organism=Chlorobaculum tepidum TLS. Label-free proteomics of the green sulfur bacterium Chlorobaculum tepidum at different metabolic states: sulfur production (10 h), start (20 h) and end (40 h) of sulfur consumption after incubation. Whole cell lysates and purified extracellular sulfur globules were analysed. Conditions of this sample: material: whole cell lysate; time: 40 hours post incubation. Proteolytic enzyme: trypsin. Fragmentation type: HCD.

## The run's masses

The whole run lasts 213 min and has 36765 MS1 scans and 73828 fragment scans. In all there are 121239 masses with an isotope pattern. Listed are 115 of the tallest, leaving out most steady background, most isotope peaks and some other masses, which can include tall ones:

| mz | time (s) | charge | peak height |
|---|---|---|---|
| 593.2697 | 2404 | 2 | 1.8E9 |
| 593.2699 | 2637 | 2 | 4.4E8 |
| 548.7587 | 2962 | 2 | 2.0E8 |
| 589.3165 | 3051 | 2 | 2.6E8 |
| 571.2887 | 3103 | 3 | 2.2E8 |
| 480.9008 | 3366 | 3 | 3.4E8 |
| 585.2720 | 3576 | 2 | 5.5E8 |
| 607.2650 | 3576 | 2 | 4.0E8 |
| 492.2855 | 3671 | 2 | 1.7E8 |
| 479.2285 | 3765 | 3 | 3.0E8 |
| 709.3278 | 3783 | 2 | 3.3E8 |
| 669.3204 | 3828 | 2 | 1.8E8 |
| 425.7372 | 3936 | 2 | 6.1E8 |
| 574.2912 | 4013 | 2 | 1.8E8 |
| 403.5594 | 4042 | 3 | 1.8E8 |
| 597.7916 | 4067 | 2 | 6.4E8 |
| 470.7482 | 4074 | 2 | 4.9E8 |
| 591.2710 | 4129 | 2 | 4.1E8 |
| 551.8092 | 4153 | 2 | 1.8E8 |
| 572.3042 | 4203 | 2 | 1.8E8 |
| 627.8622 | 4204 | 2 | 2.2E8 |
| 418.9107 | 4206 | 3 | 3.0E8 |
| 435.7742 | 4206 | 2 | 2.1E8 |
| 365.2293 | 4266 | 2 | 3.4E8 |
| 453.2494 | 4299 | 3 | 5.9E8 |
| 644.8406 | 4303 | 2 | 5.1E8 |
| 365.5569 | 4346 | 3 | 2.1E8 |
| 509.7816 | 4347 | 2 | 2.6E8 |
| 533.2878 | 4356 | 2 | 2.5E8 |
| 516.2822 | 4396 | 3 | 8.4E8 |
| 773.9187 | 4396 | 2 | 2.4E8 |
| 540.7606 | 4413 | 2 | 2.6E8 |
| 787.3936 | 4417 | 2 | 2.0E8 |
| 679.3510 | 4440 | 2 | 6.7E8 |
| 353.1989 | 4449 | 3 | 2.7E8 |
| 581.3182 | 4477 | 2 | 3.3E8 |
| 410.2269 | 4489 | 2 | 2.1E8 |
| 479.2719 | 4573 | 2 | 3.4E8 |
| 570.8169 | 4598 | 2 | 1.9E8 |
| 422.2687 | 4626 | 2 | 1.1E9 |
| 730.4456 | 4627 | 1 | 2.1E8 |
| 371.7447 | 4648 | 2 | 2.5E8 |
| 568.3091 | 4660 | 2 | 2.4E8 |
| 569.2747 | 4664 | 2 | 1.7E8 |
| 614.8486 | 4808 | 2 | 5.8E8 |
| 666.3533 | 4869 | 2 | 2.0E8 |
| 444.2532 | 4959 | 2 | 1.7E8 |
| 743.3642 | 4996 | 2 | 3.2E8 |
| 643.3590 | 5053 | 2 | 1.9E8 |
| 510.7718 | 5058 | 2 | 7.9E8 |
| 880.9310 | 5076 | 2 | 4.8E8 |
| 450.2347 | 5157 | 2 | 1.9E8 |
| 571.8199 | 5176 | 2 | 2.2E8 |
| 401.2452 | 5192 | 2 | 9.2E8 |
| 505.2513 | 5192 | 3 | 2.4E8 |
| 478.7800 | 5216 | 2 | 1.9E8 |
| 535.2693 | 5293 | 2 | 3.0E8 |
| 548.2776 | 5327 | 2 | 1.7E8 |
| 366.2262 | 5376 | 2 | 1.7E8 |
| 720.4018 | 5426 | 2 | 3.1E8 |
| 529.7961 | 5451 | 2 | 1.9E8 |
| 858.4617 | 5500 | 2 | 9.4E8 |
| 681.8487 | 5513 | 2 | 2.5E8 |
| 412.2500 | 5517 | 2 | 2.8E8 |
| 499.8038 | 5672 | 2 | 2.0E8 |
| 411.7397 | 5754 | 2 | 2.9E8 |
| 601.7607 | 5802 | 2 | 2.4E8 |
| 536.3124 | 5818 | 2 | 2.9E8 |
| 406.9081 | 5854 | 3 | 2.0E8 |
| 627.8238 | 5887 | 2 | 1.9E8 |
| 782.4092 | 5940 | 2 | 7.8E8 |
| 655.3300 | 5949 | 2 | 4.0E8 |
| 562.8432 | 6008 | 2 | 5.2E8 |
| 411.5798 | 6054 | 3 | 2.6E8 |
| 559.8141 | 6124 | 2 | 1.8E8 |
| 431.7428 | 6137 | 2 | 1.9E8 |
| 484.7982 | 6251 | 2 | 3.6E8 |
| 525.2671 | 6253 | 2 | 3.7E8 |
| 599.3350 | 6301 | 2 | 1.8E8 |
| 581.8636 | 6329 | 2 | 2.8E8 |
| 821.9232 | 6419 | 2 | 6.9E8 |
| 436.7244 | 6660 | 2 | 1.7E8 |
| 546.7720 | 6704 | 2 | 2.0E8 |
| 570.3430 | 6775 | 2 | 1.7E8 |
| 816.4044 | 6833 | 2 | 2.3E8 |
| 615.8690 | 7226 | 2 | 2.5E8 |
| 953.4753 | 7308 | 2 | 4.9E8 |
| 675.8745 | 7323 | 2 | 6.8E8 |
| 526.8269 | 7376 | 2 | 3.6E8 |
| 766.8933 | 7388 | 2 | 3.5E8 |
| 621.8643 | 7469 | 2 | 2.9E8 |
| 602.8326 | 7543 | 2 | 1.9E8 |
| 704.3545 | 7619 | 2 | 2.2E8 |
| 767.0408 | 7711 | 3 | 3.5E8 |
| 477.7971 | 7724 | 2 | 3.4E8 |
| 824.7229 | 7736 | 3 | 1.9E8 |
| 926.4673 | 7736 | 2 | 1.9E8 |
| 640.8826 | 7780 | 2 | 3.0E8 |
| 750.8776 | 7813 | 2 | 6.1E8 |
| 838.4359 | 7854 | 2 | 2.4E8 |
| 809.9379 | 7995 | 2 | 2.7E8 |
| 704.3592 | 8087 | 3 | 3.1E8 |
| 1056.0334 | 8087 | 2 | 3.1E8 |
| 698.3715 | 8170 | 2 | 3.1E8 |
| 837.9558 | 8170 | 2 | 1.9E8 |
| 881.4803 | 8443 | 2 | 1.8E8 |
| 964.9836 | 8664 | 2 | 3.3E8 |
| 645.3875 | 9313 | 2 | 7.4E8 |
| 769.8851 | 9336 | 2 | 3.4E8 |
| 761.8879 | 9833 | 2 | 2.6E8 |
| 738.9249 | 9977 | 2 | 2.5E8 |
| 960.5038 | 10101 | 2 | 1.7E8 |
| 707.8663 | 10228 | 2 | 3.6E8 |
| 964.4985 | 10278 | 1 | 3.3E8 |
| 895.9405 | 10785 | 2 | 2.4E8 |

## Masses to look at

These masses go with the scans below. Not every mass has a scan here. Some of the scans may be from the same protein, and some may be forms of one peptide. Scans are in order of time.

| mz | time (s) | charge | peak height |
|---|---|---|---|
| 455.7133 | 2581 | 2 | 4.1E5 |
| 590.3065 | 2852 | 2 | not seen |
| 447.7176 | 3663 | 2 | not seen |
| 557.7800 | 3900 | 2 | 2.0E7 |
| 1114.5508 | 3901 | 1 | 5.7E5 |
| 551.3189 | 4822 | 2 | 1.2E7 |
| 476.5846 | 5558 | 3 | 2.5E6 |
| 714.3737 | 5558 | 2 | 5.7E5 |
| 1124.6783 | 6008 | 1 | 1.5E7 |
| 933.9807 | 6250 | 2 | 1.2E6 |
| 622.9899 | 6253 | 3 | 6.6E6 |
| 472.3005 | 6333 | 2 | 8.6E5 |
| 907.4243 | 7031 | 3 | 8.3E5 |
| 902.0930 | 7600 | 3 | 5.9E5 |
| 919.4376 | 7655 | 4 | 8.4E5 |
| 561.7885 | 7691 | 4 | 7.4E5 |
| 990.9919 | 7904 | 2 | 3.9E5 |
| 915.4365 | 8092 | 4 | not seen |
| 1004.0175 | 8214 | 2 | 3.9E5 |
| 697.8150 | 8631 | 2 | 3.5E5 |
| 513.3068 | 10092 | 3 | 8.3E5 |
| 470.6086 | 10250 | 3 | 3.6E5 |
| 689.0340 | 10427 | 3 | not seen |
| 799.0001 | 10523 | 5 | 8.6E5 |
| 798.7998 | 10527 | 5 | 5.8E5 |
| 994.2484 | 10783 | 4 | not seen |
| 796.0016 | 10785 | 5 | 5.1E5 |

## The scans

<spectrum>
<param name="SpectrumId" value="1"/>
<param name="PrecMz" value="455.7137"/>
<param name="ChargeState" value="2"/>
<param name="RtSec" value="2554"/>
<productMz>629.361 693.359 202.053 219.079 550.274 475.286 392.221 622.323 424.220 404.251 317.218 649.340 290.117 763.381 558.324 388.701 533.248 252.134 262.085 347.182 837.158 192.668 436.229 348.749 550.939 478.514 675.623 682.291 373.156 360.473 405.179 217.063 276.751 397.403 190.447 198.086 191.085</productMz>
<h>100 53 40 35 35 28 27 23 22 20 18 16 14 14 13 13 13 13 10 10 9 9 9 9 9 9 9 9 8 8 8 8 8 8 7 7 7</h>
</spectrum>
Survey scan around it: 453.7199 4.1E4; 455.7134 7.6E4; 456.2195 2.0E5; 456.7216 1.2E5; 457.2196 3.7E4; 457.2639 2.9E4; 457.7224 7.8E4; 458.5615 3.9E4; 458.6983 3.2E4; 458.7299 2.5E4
Assigned peaks: 436.229 y_3 +NFR | 550.274 y_4 +N | 649.340 y_5 +V | 763.381 y_6 +N | 262.085 b_2 +M[Oxidation]N | 533.248 y_4-NH3 | 198.086 b_2-CH4SO
Proposed sequence: M[Oxidation]NVNNFR
Posterior probability: 90%
From: Uncharacterized protein (CT0398, Q8KFC9)
Apparently also in the isolation window: AM[Oxidation]AM[Oxidation]ASGLK (2+), giving 219.079 b_2 | 290.117 b_3 | 317.218 y_3 | 404.251 y_4 | 475.286 y_5 | 622.323 y_6 | 693.359 y_7

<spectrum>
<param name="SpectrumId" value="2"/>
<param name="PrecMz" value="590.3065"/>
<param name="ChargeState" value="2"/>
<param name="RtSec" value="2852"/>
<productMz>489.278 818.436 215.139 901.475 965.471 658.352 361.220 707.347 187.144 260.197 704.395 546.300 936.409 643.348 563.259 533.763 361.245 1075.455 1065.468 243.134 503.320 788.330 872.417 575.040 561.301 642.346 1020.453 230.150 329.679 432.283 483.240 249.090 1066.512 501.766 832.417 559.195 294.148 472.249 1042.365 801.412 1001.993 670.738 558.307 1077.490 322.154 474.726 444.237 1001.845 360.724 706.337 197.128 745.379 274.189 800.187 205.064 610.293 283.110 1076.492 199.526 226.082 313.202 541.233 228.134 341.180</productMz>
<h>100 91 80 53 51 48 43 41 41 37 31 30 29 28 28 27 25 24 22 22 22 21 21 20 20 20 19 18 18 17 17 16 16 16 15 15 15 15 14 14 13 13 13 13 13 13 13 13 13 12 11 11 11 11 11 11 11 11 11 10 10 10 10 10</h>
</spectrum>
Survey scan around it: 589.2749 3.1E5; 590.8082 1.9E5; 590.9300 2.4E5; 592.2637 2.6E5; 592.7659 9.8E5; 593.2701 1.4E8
Assigned peaks: 260.197 y_2 +LK | 361.245 y_3 +T | 432.283 y_4 +A | 503.320 y_5 +A | 704.395 y_7 +NS | 818.436 y_8 +N | 965.471 y_9 +M[Oxidation] | 483.240 y_9^2 | 1066.512 y_10 +T | 533.763 y_10^2 | 215.139 b_2 +LT | 801.412 y_8-NH3 | 901.475 y_9-CH4SO | 474.726 y_9-NH3^2 | 501.766 y_10-CH4SO^2 | 197.128 b_2-H2O | 187.144 a_2 | 558.307 precursor-CH4SO^2
Proposed sequence: LTM[Oxidation]NNSAATLK
Posterior probability: 99%
From: Uncharacterized protein (CT0398, Q8KFC9)

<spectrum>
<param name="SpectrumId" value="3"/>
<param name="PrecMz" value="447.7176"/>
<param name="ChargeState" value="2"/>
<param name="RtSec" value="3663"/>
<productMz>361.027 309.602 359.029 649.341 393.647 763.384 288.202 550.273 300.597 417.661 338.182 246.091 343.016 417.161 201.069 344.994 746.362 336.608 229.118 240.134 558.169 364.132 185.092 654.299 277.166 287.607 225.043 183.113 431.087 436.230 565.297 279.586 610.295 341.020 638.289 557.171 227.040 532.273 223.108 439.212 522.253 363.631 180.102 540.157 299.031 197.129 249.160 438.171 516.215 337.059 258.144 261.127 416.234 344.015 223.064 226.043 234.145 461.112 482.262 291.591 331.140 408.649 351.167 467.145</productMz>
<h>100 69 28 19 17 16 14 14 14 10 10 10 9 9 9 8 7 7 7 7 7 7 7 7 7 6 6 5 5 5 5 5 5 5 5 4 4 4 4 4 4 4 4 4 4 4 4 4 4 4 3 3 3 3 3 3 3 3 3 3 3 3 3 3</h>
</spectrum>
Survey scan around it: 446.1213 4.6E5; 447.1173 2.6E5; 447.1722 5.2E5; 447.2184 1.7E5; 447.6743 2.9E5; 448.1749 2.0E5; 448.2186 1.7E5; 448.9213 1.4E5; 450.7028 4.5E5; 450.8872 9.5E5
Compared with scan 1, the neutral mass is about 15.99 Da lighter. Shared peaks include scan 1's y_3, y_4, y_5 and y_6. Moved by the same mass: scan 1's b_2 to 246.091.
Assigned peaks: 436.230 y_3 +NFR | 550.273 y_4 +N | 649.341 y_5 +V | 763.384 y_6 +N | 246.091 b_2 +MN | 746.362 y_6-NH3
Proposed sequence: MNVNNFR
Posterior probability: 90%
From: Uncharacterized protein (CT0398, Q8KFC9)

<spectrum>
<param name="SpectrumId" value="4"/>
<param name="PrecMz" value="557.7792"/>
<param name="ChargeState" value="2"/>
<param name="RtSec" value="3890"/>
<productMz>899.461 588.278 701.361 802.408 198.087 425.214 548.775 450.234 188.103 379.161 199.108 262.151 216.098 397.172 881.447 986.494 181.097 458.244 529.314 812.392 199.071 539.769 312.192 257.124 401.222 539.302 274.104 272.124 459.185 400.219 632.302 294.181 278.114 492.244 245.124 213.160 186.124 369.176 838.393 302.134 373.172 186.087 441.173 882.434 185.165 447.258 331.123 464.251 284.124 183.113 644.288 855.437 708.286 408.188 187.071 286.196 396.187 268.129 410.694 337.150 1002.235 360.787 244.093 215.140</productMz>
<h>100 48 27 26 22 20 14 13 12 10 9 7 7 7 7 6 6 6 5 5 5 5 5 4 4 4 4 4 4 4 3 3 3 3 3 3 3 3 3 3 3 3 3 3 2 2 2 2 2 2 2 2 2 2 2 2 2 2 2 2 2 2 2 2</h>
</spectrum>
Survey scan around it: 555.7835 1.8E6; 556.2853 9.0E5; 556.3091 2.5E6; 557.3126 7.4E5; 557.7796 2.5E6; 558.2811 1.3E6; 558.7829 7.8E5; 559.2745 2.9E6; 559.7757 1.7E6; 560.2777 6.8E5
Assigned peaks: 262.151 y_2 +SR | 425.214 y_3 +Y | 588.278 y_4 +Y | 701.361 y_5 +L | 802.408 y_6 +T | 899.461 y_7 +P | 450.234 y_7^2 | 986.494 y_8 +S | 216.098 b_2 +QS | 245.124 y_2-NH3 | 408.188 y_3-NH3 | 881.447 y_7-H2O | 882.434 y_7-NH3 | 198.087 b_2-H2O | 199.071 b_2-NH3 | 396.187 b_4-H2O | 397.172 b_4-NH3 | 188.103 a_2 | 548.775 precursor-H2O^2 | 181.097 int(PT-H2O) | 199.108 int(PT) | 215.140 int(TL) | 294.181 int(PTL-H2O) | 312.192 int(PTL)
Proposed sequence: QSPTLYYSR
Posterior probability: 99%
From: Uncharacterized protein (CT0398, Q8KFC9)

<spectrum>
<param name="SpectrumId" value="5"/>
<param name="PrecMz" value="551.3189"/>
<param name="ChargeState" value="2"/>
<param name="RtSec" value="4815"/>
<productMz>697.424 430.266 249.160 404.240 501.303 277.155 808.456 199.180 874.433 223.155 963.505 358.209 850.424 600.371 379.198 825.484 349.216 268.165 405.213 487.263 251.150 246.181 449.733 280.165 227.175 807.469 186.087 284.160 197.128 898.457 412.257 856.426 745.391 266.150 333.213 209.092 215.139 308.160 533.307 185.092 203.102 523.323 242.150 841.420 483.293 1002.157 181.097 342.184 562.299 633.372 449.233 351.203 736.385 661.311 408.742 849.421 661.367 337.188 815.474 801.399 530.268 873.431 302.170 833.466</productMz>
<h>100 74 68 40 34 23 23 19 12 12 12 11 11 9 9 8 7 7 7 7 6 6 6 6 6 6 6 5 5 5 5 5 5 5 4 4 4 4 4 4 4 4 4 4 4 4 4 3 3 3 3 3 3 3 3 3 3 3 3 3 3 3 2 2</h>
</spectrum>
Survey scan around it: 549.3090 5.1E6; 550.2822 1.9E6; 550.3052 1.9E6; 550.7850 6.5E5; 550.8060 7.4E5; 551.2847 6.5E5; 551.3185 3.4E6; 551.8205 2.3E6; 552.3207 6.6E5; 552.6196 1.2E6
Assigned peaks: 246.181 y_2 +VK | 333.213 y_3 +S | 430.266 y_4 +P | 501.303 y_5 +A | 600.371 y_6 +V | 697.424 y_7 +P | 349.216 y_7^2 | 825.484 y_8 +Q | 277.155 b_2 +YL | 405.213 b_3 +Q | 412.257 y_4-H2O | 483.293 y_5-H2O | 242.150 y_5-H2O^2 | 807.469 y_8-H2O | 808.456 y_8-NH3 | 404.240 y_8-H2O^2 | 249.160 a_2 | 185.092 int(PS) | 197.128 int(PV) | 266.150 int(PSV-H2O) | 268.165 int(PVA) | 284.160 int(PSV)
Proposed sequence: YLQPVAPSVK
Posterior probability: 99%
From: Acyloxyacyl hydrolase (CT2270, Q8KA97)

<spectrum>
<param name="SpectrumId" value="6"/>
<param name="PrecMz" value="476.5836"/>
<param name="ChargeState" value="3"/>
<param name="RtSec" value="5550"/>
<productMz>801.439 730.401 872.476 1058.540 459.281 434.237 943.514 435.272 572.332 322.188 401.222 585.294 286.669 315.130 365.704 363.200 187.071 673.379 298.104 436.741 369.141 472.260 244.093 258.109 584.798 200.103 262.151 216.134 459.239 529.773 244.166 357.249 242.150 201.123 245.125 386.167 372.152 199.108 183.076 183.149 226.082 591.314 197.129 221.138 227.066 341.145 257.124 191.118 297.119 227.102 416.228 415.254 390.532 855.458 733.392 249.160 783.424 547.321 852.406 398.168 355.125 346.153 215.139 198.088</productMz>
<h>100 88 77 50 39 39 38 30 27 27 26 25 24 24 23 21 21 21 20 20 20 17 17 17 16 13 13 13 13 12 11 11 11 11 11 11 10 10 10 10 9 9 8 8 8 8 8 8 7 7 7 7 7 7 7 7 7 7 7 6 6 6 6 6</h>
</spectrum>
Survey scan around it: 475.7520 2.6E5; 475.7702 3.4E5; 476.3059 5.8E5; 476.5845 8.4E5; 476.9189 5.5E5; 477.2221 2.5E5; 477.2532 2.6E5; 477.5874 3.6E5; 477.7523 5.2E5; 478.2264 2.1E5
Assigned peaks: 322.188 y_2 +FR | 435.272 y_3 +L | 572.332 y_4 +H | 286.669 y_4^2 | 673.379 y_5 +T | 730.401 y_6 +G | 365.704 y_6^2 | 801.439 y_7 +A | 401.222 y_7^2 | 872.476 y_8 +A | 436.741 y_8^2 | 943.514 y_9 +A | 472.260 y_9^2 | 1058.540 y_10 +D | 529.773 y_10^2 | 242.150 b_3 +LGA | 783.424 y_7-H2O | 584.798 y_11-H2O^2 | 585.294 y_11-NH3^2 | 187.071 int(DA) | 200.103 int(AQ) | 244.093 int(QD) | 257.124 int(GAQ) | 258.109 int(DAA) | 315.130 int(AQD) | 372.152 int(GAQD) | 386.167 int(AQDA)
Proposed sequence: LGAQDAAAGTHLFR
Posterior probability: 99%
From: DUF123 domain-containing protein (CT0201, Q8KFW9)

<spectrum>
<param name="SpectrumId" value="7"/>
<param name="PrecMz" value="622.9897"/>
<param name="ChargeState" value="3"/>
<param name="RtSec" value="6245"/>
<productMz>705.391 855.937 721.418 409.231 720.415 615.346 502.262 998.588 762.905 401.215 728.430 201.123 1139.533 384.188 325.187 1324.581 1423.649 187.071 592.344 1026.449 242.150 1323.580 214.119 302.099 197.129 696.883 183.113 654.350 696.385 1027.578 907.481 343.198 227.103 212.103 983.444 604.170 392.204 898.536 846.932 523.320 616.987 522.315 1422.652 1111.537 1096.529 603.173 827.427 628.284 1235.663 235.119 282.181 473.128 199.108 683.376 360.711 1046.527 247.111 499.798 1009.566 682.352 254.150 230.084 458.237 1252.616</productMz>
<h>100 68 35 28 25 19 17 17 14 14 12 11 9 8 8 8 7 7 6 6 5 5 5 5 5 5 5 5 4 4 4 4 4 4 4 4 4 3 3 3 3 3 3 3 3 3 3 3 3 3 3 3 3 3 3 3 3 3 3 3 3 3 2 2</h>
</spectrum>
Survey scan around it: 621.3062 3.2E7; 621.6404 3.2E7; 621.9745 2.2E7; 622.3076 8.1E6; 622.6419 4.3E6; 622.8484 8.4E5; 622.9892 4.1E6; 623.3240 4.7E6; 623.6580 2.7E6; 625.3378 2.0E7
Assigned peaks: 401.215 y_3 +PER | 502.262 y_4 +T | 615.346 y_5 +L | 728.430 y_6 +L | 898.536 y_8 +GL | 1027.578 y_9 +E | 592.344 y_10^2 +R | 705.391 y_12^2 +PE | 762.905 y_13^2 +D | 827.427 y_14^2 +E | 855.937 y_15^2 +G | 214.119 b_3 +GVG | 1026.449 b_10 | 1139.533 b_11 +L | 1252.616 b_12 +L | 846.932 b_16^2 | 384.188 y_3-NH3 | 1009.566 y_9-H2O | 696.385 y_12-H2O^2 | 696.883 y_12-NH3^2 | 1111.537 a_11 | 616.987 precursor-H2O^3 | 187.071 int(GE) | 199.108 int(TP) | 227.103 int(PE) | 302.099 int(GED) | 682.352 int(PEREGL)
Proposed sequence: GVGEDPEREGLLLTPER
Posterior probability: 99%
From: GTP cyclohydrolase 1 (folE, Q8KEA8)

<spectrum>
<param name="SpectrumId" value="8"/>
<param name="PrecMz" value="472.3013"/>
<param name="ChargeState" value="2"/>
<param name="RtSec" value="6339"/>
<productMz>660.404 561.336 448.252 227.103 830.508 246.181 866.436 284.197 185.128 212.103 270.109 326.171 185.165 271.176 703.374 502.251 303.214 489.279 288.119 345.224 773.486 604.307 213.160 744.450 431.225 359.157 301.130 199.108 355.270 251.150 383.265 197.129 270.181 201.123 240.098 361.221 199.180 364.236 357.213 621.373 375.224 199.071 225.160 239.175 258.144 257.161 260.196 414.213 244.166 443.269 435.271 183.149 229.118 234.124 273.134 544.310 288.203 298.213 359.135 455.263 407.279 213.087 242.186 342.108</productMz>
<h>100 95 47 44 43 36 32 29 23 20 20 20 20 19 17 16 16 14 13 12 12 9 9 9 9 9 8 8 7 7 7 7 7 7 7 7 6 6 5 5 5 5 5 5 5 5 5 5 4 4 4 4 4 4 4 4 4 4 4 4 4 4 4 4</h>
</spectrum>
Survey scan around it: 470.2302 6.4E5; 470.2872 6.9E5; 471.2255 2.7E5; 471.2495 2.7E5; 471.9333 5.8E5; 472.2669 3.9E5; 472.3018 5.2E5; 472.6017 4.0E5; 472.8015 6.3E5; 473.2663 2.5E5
Assigned peaks: 361.221 y_3 +SVR | 448.252 y_4 +S | 561.336 y_5 +I | 660.404 y_6 +V | 773.486 y_7 +I | 830.508 y_8 +G | 284.197 b_3 +LGI | 383.265 b_4 +V | 257.161 y_2-NH3 | 431.225 y_4-NH3 | 544.310 y_5-NH3 | 355.270 a_4 | 185.165 int(IV-CO) | 201.123 int(IS) | 213.160 int(IV) | 270.181 int(GIV)
Proposed sequence: LGIVISSVR
Posterior probability: 99%
From: Uncharacterized protein (CT0398, Q8KFC9)
Apparently also in the isolation window: IALLHYVDGEKR (3+), giving 185.128 b_2 | 298.213 b_3 | 303.214 y_2 | 489.279 y_4 | 604.307 y_5 | 703.374 y_6 | 866.436 y_7

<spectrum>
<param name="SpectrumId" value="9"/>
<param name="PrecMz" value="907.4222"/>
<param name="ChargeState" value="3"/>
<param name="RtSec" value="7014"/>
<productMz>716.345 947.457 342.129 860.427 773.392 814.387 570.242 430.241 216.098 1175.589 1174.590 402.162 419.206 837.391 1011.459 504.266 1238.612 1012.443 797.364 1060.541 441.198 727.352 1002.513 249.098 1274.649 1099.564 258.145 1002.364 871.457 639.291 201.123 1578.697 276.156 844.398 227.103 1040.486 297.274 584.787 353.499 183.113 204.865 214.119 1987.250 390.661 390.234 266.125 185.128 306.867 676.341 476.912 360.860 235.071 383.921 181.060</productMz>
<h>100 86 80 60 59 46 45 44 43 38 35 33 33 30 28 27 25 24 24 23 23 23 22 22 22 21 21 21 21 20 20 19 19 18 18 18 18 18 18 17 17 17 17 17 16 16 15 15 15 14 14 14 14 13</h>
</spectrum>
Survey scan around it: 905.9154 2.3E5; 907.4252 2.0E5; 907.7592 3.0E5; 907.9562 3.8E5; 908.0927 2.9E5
Assigned peaks: 419.206 y_3 +PM[Oxidation]R | 639.291 y_5 +GY | 837.391 y_7 +PT | 1011.459 y_9 +SS | 266.125 b_2 +QH | 727.352 b_6 | 814.387 b_7 +S | 1040.486 b_9 +PE | 676.341 y_6-CH4SO | 773.392 y_7-CH4SO | 860.427 y_8-CH4SO | 947.457 y_9-CH4SO | 1060.541 y_10-CH4SO | 1174.590 y_11-CH4SO | 249.098 b_2-NH3 | 797.364 b_7-NH3 | 1175.589 y_11-CH4SO iso1
Proposed sequence: QHYINASPEDVEVNLSSPTGYPM[Oxidation]R
Posterior probability: 90%
From: Uncharacterized protein (CT0398, Q8KFC9)
Apparently also in the isolation window: SQADIDKLIDPDIDEK (2+), giving 216.098 b_2 | 276.156 y_2 | 402.162 b_4 | 504.266 y_4 | 716.345 y_6 | 871.457 b_8 | 1099.564 b_10

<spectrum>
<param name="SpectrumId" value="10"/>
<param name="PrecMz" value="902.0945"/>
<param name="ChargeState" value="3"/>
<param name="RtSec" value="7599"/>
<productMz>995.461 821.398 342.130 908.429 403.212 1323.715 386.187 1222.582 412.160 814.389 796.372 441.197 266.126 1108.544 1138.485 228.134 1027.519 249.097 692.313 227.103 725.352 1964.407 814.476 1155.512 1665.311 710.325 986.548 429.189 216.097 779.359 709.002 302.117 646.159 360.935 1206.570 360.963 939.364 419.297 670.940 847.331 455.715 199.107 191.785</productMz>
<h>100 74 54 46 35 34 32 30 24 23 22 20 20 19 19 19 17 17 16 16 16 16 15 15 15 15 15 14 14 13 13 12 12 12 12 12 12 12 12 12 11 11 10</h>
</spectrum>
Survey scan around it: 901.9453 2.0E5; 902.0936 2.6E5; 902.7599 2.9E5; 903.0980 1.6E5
Compared with scan 9, the neutral mass is about 15.98 Da lighter. Recurring here: scan 9's b_2 and b_7. Moved by the same mass: that scan's y_7 to 821.398, y_9 to 995.461.
Assigned peaks: 403.212 y_3 +PMR | 821.398 y_7 | 908.429 y_8 +S | 995.461 y_9 +S | 1108.544 y_10 +L | 1222.582 y_11 +N | 266.126 b_2 +QH | 429.189 b_3 +Y | 814.389 b_7 | 1155.512 b_10 +PED | 692.313 b_12^2 +VE | 386.187 y_3-NH3 | 249.097 b_2-NH3 | 412.160 b_3-NH3 | 710.325 b_6-NH3 | 796.372 b_7-H2O | 1138.485 b_10-NH3 | 199.107 int(PT) | 227.103 int(PE) | 228.134 int(IN) | 342.130 int(PED) | 441.197 int(PEDV)
Proposed sequence: QHYINASPEDVEVNLSSPTGYPMR
Posterior probability: 90%
From: Uncharacterized protein (CT0398, Q8KFC9)

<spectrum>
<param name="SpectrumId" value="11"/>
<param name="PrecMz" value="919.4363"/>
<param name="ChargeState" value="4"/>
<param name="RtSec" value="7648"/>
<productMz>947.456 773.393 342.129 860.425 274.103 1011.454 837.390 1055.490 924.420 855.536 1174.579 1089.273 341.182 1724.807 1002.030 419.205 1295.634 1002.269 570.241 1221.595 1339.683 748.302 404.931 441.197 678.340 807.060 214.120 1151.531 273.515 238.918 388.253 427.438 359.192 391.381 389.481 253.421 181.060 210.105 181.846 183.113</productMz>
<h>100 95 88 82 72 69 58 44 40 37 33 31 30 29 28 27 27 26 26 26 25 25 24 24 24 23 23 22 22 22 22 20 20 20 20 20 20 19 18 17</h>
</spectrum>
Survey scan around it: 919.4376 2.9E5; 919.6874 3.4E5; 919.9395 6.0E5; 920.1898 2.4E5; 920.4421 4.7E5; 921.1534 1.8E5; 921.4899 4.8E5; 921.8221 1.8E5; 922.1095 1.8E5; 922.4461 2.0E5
Compared with scan 9, this peptide measures about 954.47 Da heavier. Shared peaks include scan 9's y_3, y_7 and y_9.
Assigned peaks: 419.205 y_3 +PM[Oxidation]R | 210.105 y_3^2 | 837.390 y_7 | 924.420 y_8 +S | 1011.454 y_9 +S | 274.103 b_3 +ESG | 1055.490 b_19^2 | 773.393 y_7-CH4SO | 860.425 y_8-CH4SO | 947.456 y_9-CH4SO | 1174.579 y_11-CH4SO | 342.129 int(PDE) | 441.197 int(PDEV) | 570.241 int(PEDVE)
Proposed sequence: ESGLPDEVKQHYINASPEDVEVNLSSPTGYPM[Oxidation]R
Posterior probability: 60%
Runners-up: other - 40%
From: Uncharacterized protein (CT0398, Q8KFC9), if the peptide is right

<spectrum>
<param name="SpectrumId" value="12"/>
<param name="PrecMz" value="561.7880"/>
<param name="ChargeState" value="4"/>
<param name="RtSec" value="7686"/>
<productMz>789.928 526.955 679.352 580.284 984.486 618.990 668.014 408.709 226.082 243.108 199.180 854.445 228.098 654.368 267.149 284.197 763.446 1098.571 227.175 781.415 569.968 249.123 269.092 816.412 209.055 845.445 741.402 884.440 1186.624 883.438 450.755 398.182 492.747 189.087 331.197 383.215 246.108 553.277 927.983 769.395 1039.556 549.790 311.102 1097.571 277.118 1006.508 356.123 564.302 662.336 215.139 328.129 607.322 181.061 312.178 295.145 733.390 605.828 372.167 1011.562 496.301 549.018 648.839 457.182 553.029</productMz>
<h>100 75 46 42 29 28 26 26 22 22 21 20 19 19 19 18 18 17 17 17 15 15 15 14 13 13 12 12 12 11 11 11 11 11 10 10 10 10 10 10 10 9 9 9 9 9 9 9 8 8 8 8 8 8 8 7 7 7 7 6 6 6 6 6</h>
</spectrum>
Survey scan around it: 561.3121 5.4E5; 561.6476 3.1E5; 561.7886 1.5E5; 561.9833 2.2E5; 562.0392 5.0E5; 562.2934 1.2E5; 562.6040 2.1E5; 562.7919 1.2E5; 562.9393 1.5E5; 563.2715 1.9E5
Assigned peaks: nothing assigned
Proposed sequence: no reliable match
Part of the spectrum fits: STGLLLLTNDGTLAHR (3+), giving 189.087 b_2 | 246.108 b_3 | 312.178 y_2 | 383.215 y_3 | 496.301 y_4 | 654.368 y_6 | 769.395 y_7 | 883.438 y_8 | 984.486 y_9 | 1097.571 y_10 | 1186.624 b_12

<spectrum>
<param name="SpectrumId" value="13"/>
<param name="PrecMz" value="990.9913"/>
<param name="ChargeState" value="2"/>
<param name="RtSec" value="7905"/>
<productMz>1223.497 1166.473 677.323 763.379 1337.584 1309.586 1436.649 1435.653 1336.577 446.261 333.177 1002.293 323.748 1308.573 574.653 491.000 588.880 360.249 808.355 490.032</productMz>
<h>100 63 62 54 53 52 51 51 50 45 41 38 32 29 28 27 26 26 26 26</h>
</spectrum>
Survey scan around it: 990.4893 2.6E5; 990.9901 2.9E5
Assigned peaks: nothing assigned
Proposed sequence: unidentified

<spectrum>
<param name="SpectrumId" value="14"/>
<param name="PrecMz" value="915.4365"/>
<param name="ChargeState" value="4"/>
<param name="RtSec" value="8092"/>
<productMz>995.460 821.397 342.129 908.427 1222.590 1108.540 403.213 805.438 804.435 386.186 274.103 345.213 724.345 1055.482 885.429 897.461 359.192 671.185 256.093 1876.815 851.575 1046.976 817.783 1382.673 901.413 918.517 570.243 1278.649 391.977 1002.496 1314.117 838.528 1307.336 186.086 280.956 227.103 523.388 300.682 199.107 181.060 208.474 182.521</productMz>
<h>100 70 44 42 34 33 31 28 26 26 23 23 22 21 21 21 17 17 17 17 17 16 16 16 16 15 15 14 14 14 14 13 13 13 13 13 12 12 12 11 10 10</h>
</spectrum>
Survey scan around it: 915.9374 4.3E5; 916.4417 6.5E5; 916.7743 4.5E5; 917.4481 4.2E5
Against scan 10, this peptide measures about 954.46 Da heavier. Shared peaks include scan 10's y_3, y_7, y_8, y_9, y_10 and y_11.
Assigned peaks: 403.213 y_3 +PMR | 724.345 y_6 +TGY | 821.397 y_7 +P | 908.427 y_8 +S | 995.460 y_9 +S | 1108.540 y_10 +L | 1222.590 y_11 +N | 274.103 b_3 +ESG | 1055.482 b_19^2 | 386.186 y_3-NH3 | 256.093 b_3-H2O | 1046.976 b_19-NH3^2 | 186.086 int(NA) | 199.107 int(PT) | 227.103 int(PE) | 342.129 int(PDE) | 570.243 int(PEDVE)
Proposed sequence: ESGLPDEVKQHYINASPEDVEVNLSSPTGYPMR
Posterior probability: 90%
From: Uncharacterized protein (CT0398, Q8KFC9)

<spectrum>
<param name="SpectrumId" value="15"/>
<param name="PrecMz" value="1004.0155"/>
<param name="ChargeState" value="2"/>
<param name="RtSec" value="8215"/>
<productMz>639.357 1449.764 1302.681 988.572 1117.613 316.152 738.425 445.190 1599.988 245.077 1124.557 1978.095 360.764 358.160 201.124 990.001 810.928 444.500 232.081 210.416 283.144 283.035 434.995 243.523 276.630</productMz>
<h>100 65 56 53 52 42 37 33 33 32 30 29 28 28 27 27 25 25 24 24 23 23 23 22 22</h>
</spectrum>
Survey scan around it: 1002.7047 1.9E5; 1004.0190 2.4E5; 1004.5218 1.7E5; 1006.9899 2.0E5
Assigned peaks: 639.357 y_7 | 738.425 y_8 +V | 988.572 y_10 +HL | 1117.613 y_11 +E | 1302.681 y_13 +GQ | 1449.764 y_14 +F | 201.124 b_2 +SI | 316.152 b_3 +D | 445.190 b_4 +E | 245.077 int(DE) | 358.160 int(IDE)
Proposed sequence: SIDELFGQEHLVGPGGPVR
Posterior probability: 99%
From: Replication-associated recombination protein A (CT0757, Q8KED2)

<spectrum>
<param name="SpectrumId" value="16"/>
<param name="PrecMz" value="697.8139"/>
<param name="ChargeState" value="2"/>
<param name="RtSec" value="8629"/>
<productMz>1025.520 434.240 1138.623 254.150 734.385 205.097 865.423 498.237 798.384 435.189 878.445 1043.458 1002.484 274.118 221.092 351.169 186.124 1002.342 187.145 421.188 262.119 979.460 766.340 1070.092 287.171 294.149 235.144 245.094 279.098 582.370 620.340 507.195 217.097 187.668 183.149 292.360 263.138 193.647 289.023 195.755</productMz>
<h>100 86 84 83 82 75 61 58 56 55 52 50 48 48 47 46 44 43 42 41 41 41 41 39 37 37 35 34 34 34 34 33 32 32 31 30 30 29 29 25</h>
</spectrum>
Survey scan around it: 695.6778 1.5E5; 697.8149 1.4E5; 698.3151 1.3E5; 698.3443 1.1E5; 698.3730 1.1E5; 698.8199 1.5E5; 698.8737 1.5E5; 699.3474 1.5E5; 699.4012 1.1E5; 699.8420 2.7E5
Assigned peaks: 294.149 y_2 +M[Oxidation]K | 351.169 y_3 +G | 498.237 y_4 +F | 798.384 y_7 +NSV | 1043.458 y_9 +NM | 205.097 b_2 +FG | 287.171 y_3-CH4SO | 434.240 y_4-CH4SO | 620.340 y_6-CH4SO | 734.385 y_7-CH4SO | 865.423 y_8-CH4SO | 979.460 y_9-CH4SO
Proposed sequence: FGFNMNSVFGM[Oxidation]K
Posterior probability: 99%
From: Acyloxyacyl hydrolase (CT2270, Q8KA97)

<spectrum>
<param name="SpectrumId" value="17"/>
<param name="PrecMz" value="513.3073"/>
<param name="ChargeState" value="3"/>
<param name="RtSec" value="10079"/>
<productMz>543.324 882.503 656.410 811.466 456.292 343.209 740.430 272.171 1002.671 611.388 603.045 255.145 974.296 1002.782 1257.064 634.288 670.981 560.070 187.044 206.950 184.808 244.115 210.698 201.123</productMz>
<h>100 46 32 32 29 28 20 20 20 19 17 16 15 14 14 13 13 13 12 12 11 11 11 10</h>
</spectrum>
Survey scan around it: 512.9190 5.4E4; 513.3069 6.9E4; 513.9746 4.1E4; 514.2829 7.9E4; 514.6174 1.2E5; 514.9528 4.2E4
Assigned peaks: 272.171 y_2 +PR | 343.209 y_3 +A | 456.292 y_4 +L | 543.324 y_5 +S | 656.410 y_6 +L | 611.388 b_6 | 740.430 b_7 +E | 811.466 b_8 +A | 882.503 b_9 +A | 255.145 y_2-NH3 | 201.123 int(LS)
Proposed sequence: KALNALEAALSLAPR
Posterior probability: 99%
From: Replication-associated recombination protein A (CT0757, Q8KED2)

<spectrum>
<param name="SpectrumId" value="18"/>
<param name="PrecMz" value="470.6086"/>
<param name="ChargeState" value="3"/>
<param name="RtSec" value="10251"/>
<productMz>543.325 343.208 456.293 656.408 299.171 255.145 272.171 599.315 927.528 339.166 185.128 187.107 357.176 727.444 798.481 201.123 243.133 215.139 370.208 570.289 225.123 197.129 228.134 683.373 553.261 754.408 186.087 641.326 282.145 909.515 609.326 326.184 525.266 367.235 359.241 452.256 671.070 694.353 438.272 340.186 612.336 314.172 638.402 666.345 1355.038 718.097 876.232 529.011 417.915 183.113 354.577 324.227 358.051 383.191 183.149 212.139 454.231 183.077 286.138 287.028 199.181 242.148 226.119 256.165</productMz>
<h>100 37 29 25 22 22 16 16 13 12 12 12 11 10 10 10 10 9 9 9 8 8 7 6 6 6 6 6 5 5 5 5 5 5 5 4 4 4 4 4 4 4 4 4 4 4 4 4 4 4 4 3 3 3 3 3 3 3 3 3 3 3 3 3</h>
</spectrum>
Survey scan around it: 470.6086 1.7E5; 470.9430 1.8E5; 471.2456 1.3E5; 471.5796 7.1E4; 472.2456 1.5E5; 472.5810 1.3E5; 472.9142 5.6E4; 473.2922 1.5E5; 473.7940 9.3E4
Compared with scan 17, the neutral mass is about 128.10 Da lighter. Recurring here: that scan's y_2, y_3, y_4, y_5 and y_6. Moved by the same mass: scan 17's b_7 to 612.336 (b_6 here), b_8 to 683.373 (b_7 here), b_9 to 754.408 (b_8 here).
Assigned peaks: 272.171 y_2 +PR | 343.208 y_3 +A | 456.293 y_4 +L | 543.325 y_5 +S | 656.408 y_6 +L | 727.444 y_7 +A | 798.481 y_8 +A | 927.528 y_9 +E | 185.128 b_2 +AL | 299.171 b_3 +N | 370.208 b_4 +A | 612.336 b_6 +LE | 683.373 b_7 +A | 754.408 b_8 +A | 255.145 y_2-NH3 | 326.184 y_3-NH3 | 638.402 y_6-H2O | 909.515 y_9-H2O | 282.145 b_3-NH3 | 666.345 b_7-NH3 | 183.113 int(LS-H2O) | 186.087 int(NA) | 201.123 int(LS) | 215.139 int(LE-CO) | 225.123 int(LE-H2O) | 228.134 int(LN) | 243.133 int(LE) | 256.165 int(AAL) | 314.172 int(ALE)
Proposed sequence: ALNALEAALSLAPR
Posterior probability: 99%
From: Replication-associated recombination protein A (CT0757, Q8KED2)

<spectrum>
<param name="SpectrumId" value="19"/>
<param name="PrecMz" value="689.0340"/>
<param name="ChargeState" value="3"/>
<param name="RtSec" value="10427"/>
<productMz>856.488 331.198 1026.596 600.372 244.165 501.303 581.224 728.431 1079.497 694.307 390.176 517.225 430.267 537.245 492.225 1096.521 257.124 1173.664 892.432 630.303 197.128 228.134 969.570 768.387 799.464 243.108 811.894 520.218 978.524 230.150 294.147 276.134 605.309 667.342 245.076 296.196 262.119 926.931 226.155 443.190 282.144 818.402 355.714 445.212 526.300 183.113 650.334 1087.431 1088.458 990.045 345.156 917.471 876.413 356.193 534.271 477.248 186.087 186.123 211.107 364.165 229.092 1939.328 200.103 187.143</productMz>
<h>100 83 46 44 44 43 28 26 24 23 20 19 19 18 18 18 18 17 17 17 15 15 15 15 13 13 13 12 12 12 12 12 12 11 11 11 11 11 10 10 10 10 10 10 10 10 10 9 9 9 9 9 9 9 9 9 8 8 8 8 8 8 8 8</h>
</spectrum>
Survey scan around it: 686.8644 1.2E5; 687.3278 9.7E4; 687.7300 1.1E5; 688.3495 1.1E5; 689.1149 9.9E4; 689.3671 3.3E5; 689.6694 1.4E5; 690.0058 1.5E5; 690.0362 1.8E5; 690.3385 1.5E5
Assigned peaks: 244.165 y_2 +PK | 331.198 y_3 +S | 430.267 y_4 +V | 501.303 y_5 +A | 600.372 y_6 +V | 728.431 y_7 +Q | 799.464 y_8 +A | 856.488 y_9 +G | 969.570 y_10 +L | 1026.596 y_11 +G | 1173.664 y_12 +F | 276.134 b_3 +AGF | 390.176 b_4 +N | 537.245 b_5 +F | 650.334 b_6 +L | 892.432 b_8 +NQ | 1096.521 b_10 +FG | 226.155 y_2-H2O | 355.714 y_7-H2O^2 | 520.218 b_5-NH3 | 1079.497 b_10-NH3 | 200.103 int(AQ) | 228.134 int(LN) | 243.108 int(NQ) | 257.124 int(GAQ) | 262.119 int(FN) | 356.193 int(LNQ)
Proposed sequence: AGFNFLNQFGLGAQVAVSPK
Posterior probability: 99%
From: Acyloxyacyl hydrolase (CT2270, Q8KA97)
Apparently also in the isolation window: ITTM[Oxidation]LNQVVDEILGDDM[Oxidation]K (3+), giving 294.147 y_2 | 581.224 y_5 | 694.307 y_6 | 818.402 b_7 | 917.471 b_8

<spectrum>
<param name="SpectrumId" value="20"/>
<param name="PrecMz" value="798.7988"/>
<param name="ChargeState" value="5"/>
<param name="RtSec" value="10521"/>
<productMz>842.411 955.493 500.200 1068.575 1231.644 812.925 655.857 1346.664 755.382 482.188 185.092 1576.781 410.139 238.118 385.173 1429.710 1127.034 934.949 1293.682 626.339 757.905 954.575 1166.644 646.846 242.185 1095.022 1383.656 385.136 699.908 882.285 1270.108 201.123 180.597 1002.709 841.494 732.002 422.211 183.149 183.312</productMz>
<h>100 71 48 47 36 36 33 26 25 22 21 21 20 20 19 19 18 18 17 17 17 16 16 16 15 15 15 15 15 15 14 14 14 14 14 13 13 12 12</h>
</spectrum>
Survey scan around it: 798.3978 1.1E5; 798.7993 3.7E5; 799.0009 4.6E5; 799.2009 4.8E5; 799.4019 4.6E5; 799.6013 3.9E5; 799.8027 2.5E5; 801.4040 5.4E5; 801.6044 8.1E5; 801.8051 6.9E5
Assigned peaks: 626.339 y_5 | 755.382 y_6 +E | 842.411 y_7 +S | 955.493 y_8 +L | 1068.575 y_9 +L | 1231.644 y_10 +Y | 1346.664 y_11 +D | 934.949 y_15^2 | 1127.034 y_19^2 | 242.185 b_2 +LK | 841.494 b_7 | 954.575 b_8 +L | 1166.644 b_10 +PD | 655.857 b_12^2 +GS | 812.925 b_14^2 +WQ | 1429.710 y_12-CH4SO | 1576.781 y_13-CH4SO | 1095.022 y_19-CH4SO^2 | 1293.682 b_12-NH3 | 646.846 b_12-H2O^2 | 185.092 int(PS) | 201.123 int(TV) | 385.173 int(PSAE) | 410.139 int(FM[Oxidation]D) | 500.200 int(PSAED)
Proposed sequence: LKETVNRLPDGSWQLPSAEDIFM[Oxidation]DYLLSENHSIR
Posterior probability: 90%
From: Uncharacterized protein (CT0398, Q8KFC9)

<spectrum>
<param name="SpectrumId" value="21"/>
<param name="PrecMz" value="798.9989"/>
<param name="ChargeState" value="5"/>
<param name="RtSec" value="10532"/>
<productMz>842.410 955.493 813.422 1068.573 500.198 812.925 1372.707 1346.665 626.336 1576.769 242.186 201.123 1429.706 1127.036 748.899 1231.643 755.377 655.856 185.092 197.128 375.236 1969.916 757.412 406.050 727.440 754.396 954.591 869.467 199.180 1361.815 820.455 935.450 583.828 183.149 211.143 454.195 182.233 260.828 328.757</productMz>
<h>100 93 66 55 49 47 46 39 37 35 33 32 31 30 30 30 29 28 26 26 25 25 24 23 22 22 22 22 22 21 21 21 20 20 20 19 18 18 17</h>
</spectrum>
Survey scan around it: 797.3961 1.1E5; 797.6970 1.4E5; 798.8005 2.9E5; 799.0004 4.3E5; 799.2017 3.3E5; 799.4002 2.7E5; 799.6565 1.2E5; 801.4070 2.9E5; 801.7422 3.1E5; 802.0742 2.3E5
Assigned peaks: 375.236 y_3 +SIR | 626.336 y_5 +NH | 755.377 y_6 +E | 842.410 y_7 +S | 955.493 y_8 +L | 1068.573 y_9 +L | 1231.643 y_10 +Y | 1346.665 y_11 +D | 1127.036 y_19^2 | 242.186 b_2 +LK | 583.828 b_10^2 | 655.856 b_12^2 +GS | 748.899 b_13^2 +W | 812.925 b_14^2 +Q | 869.467 b_15^2 +L | 1429.706 y_12-CH4SO | 1576.769 y_13-CH4SO | 183.149 int(LP-CO) | 185.092 int(PS) | 201.123 int(TV) | 211.143 int(LP) | 500.198 int(PSAED) | 813.422 b_14^2 iso1
Proposed sequence: LKETVNRLPDGSWQLPSAEDIFM[Oxidation]DYLLSENHSIR selected as M+1
Posterior probability: 85%
Runners-up: other - 15%
From: Uncharacterized protein (CT0398, Q8KFC9)

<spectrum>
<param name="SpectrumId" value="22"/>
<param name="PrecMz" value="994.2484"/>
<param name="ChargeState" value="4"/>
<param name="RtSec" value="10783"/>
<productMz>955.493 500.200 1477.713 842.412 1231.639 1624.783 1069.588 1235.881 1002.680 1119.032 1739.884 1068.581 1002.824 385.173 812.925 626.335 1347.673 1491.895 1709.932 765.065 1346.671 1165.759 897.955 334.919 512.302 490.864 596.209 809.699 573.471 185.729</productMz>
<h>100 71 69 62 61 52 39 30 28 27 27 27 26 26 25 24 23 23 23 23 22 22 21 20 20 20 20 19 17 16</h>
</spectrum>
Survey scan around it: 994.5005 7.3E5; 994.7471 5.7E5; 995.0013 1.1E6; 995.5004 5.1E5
Compared with scan 20, the neutral mass is about 15.99 Da lighter. Shared peaks include that scan's b_14^2, y_5, y_7, y_8, y_9, y_10 and y_11. Moved by the same mass, divided by the ion's charge: that scan's y_19^2 to 1119.032.
Assigned peaks: 626.335 y_5 | 842.412 y_7 +SE | 955.493 y_8 +L | 1068.581 y_9 +L | 1231.639 y_10 +Y | 1346.671 y_11 +D | 1477.713 y_12 +M | 1624.783 y_13 +F | 1119.032 y_19^2 | 812.925 b_14^2 | 385.173 int(PSAE) | 500.200 int(PSAED) | 1347.673 y_11 iso1
Proposed sequence: LKETVNRLPDGSWQLPSAEDIFMDYLLSENHSIR
Posterior probability: 90%
From: Uncharacterized protein (CT0398, Q8KFC9)

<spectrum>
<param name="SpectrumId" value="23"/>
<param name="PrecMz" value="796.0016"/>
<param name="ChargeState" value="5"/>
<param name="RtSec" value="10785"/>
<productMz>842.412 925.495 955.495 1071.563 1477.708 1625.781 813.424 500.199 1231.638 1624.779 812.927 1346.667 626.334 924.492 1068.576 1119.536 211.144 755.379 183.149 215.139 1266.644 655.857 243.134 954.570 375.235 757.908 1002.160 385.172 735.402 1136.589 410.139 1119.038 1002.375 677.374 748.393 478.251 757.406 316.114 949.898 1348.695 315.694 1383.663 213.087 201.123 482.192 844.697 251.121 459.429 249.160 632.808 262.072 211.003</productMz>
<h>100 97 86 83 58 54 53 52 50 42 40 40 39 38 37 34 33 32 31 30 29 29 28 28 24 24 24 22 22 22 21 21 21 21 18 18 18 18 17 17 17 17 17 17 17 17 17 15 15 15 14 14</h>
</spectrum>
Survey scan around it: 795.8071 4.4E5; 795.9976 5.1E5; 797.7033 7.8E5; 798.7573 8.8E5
Assigned peaks: 375.235 y_3 +SIR | 626.334 y_5 +NH | 755.379 y_6 +E | 842.412 y_7 +S | 955.495 y_8 +L | 478.251 y_8^2 | 1068.576 y_9 +L | 1231.638 y_10 +Y | 1346.667 y_11 +D | 1477.708 y_12 +M | 1624.779 y_13 +F | 1119.038 y_19^2 | 954.570 b_8 | 655.857 b_12^2 | 812.927 b_14^2 +WQ | 316.114 int(AED) | 385.172 int(PSAE) | 410.139 int(MDY) | 500.199 int(PSAED) | 813.424 b_14^2 iso1 | 1119.536 y_19^2 iso1 | 1625.781 y_13 iso1
Proposed sequence: LKETVNRLPDGSWQLPSAEDIFMDYLLSENHSIR selected as M+2
Posterior probability: 90%
From: Uncharacterized protein (CT0398, Q8KFC9)

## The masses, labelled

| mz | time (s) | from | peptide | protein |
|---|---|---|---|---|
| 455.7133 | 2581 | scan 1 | M[Oxidation]NVNNFR | Uncharacterized protein (Q8KFC9) |
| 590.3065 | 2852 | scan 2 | LTM[Oxidation]NNSAATLK | Uncharacterized protein (Q8KFC9) |
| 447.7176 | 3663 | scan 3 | MNVNNFR | Uncharacterized protein (Q8KFC9) |
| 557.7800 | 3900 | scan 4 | QSPTLYYSR | Uncharacterized protein (Q8KFC9) |
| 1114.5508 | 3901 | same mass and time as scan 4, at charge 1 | QSPTLYYSR | Uncharacterized protein (Q8KFC9) |
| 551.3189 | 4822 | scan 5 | YLQPVAPSVK | Acyloxyacyl hydrolase (Q8KA97) |
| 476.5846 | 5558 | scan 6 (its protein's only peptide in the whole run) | LGAQDAAAGTHLFR | DUF123 domain-containing protein (Q8KFW9) (rests on one peptide) |
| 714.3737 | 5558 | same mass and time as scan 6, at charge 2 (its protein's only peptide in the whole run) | LGAQDAAAGTHLFR | DUF123 domain-containing protein (Q8KFW9) (rests on one peptide) |
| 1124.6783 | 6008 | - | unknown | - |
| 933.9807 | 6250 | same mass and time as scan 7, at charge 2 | GVGEDPEREGLLLTPER | folE |
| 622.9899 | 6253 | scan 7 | GVGEDPEREGLLLTPER | folE |
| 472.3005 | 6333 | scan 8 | LGIVISSVR | Uncharacterized protein (Q8KFC9) |
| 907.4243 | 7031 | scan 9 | QHYINASPEDVEVNLSSPTGYPM[Oxidation]R | Uncharacterized protein (Q8KFC9) |
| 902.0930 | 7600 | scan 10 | QHYINASPEDVEVNLSSPTGYPMR | Uncharacterized protein (Q8KFC9) |
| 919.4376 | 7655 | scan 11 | ESGLPDEVKQHYINASPEDVEVNLSSPTGYPM[Oxidation]R (uncertain) | Uncharacterized protein (Q8KFC9), if the peptide is right |
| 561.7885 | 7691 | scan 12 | unknown | - |
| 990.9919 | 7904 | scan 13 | unknown | - |
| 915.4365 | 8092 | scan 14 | ESGLPDEVKQHYINASPEDVEVNLSSPTGYPMR | Uncharacterized protein (Q8KFC9) |
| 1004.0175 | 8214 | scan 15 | SIDELFGQEHLVGPGGPVR | Replication-associated recombination protein A (Q8KED2) |
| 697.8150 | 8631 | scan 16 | FGFNMNSVFGM[Oxidation]K | Acyloxyacyl hydrolase (Q8KA97) |
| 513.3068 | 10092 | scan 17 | KALNALEAALSLAPR | Replication-associated recombination protein A (Q8KED2) |
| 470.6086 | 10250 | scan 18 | ALNALEAALSLAPR | Replication-associated recombination protein A (Q8KED2) |
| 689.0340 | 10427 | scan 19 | AGFNFLNQFGLGAQVAVSPK | Acyloxyacyl hydrolase (Q8KA97) |
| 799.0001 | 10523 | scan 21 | LKETVNRLPDGSWQLPSAEDIFM[Oxidation]DYLLSENHSIR selected as M+1 | Uncharacterized protein (Q8KFC9) |
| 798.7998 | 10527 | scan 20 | LKETVNRLPDGSWQLPSAEDIFM[Oxidation]DYLLSENHSIR | Uncharacterized protein (Q8KFC9) |
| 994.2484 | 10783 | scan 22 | LKETVNRLPDGSWQLPSAEDIFMDYLLSENHSIR | Uncharacterized protein (Q8KFC9) |
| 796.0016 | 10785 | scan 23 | LKETVNRLPDGSWQLPSAEDIFMDYLLSENHSIR selected as M+2 | Uncharacterized protein (Q8KFC9) |

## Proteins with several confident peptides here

- Scans 1, 2, 3, 4, 8, 9, 10, 14, 20, 21, 22 and 23: 7 peptides of Uncharacterized protein (CT0398, Q8KFC9). These scans cover residues 1-7, 118-128, 167-175, 271-303, 307-315 and 379-412 of its 420 residues. Scan 11 may belong here too.
- Scans 5, 16 and 19: 3 peptides of Acyloxyacyl hydrolase (CT2270, Q8KA97). These scans cover residues 66-77, 111-120 and 142-161 of its 198 residues.
- Scans 15, 17 and 18: 3 peptides of Replication-associated recombination protein A (CT0757, Q8KED2). These scans cover residues 37-55 and 221-235 of its 451 residues.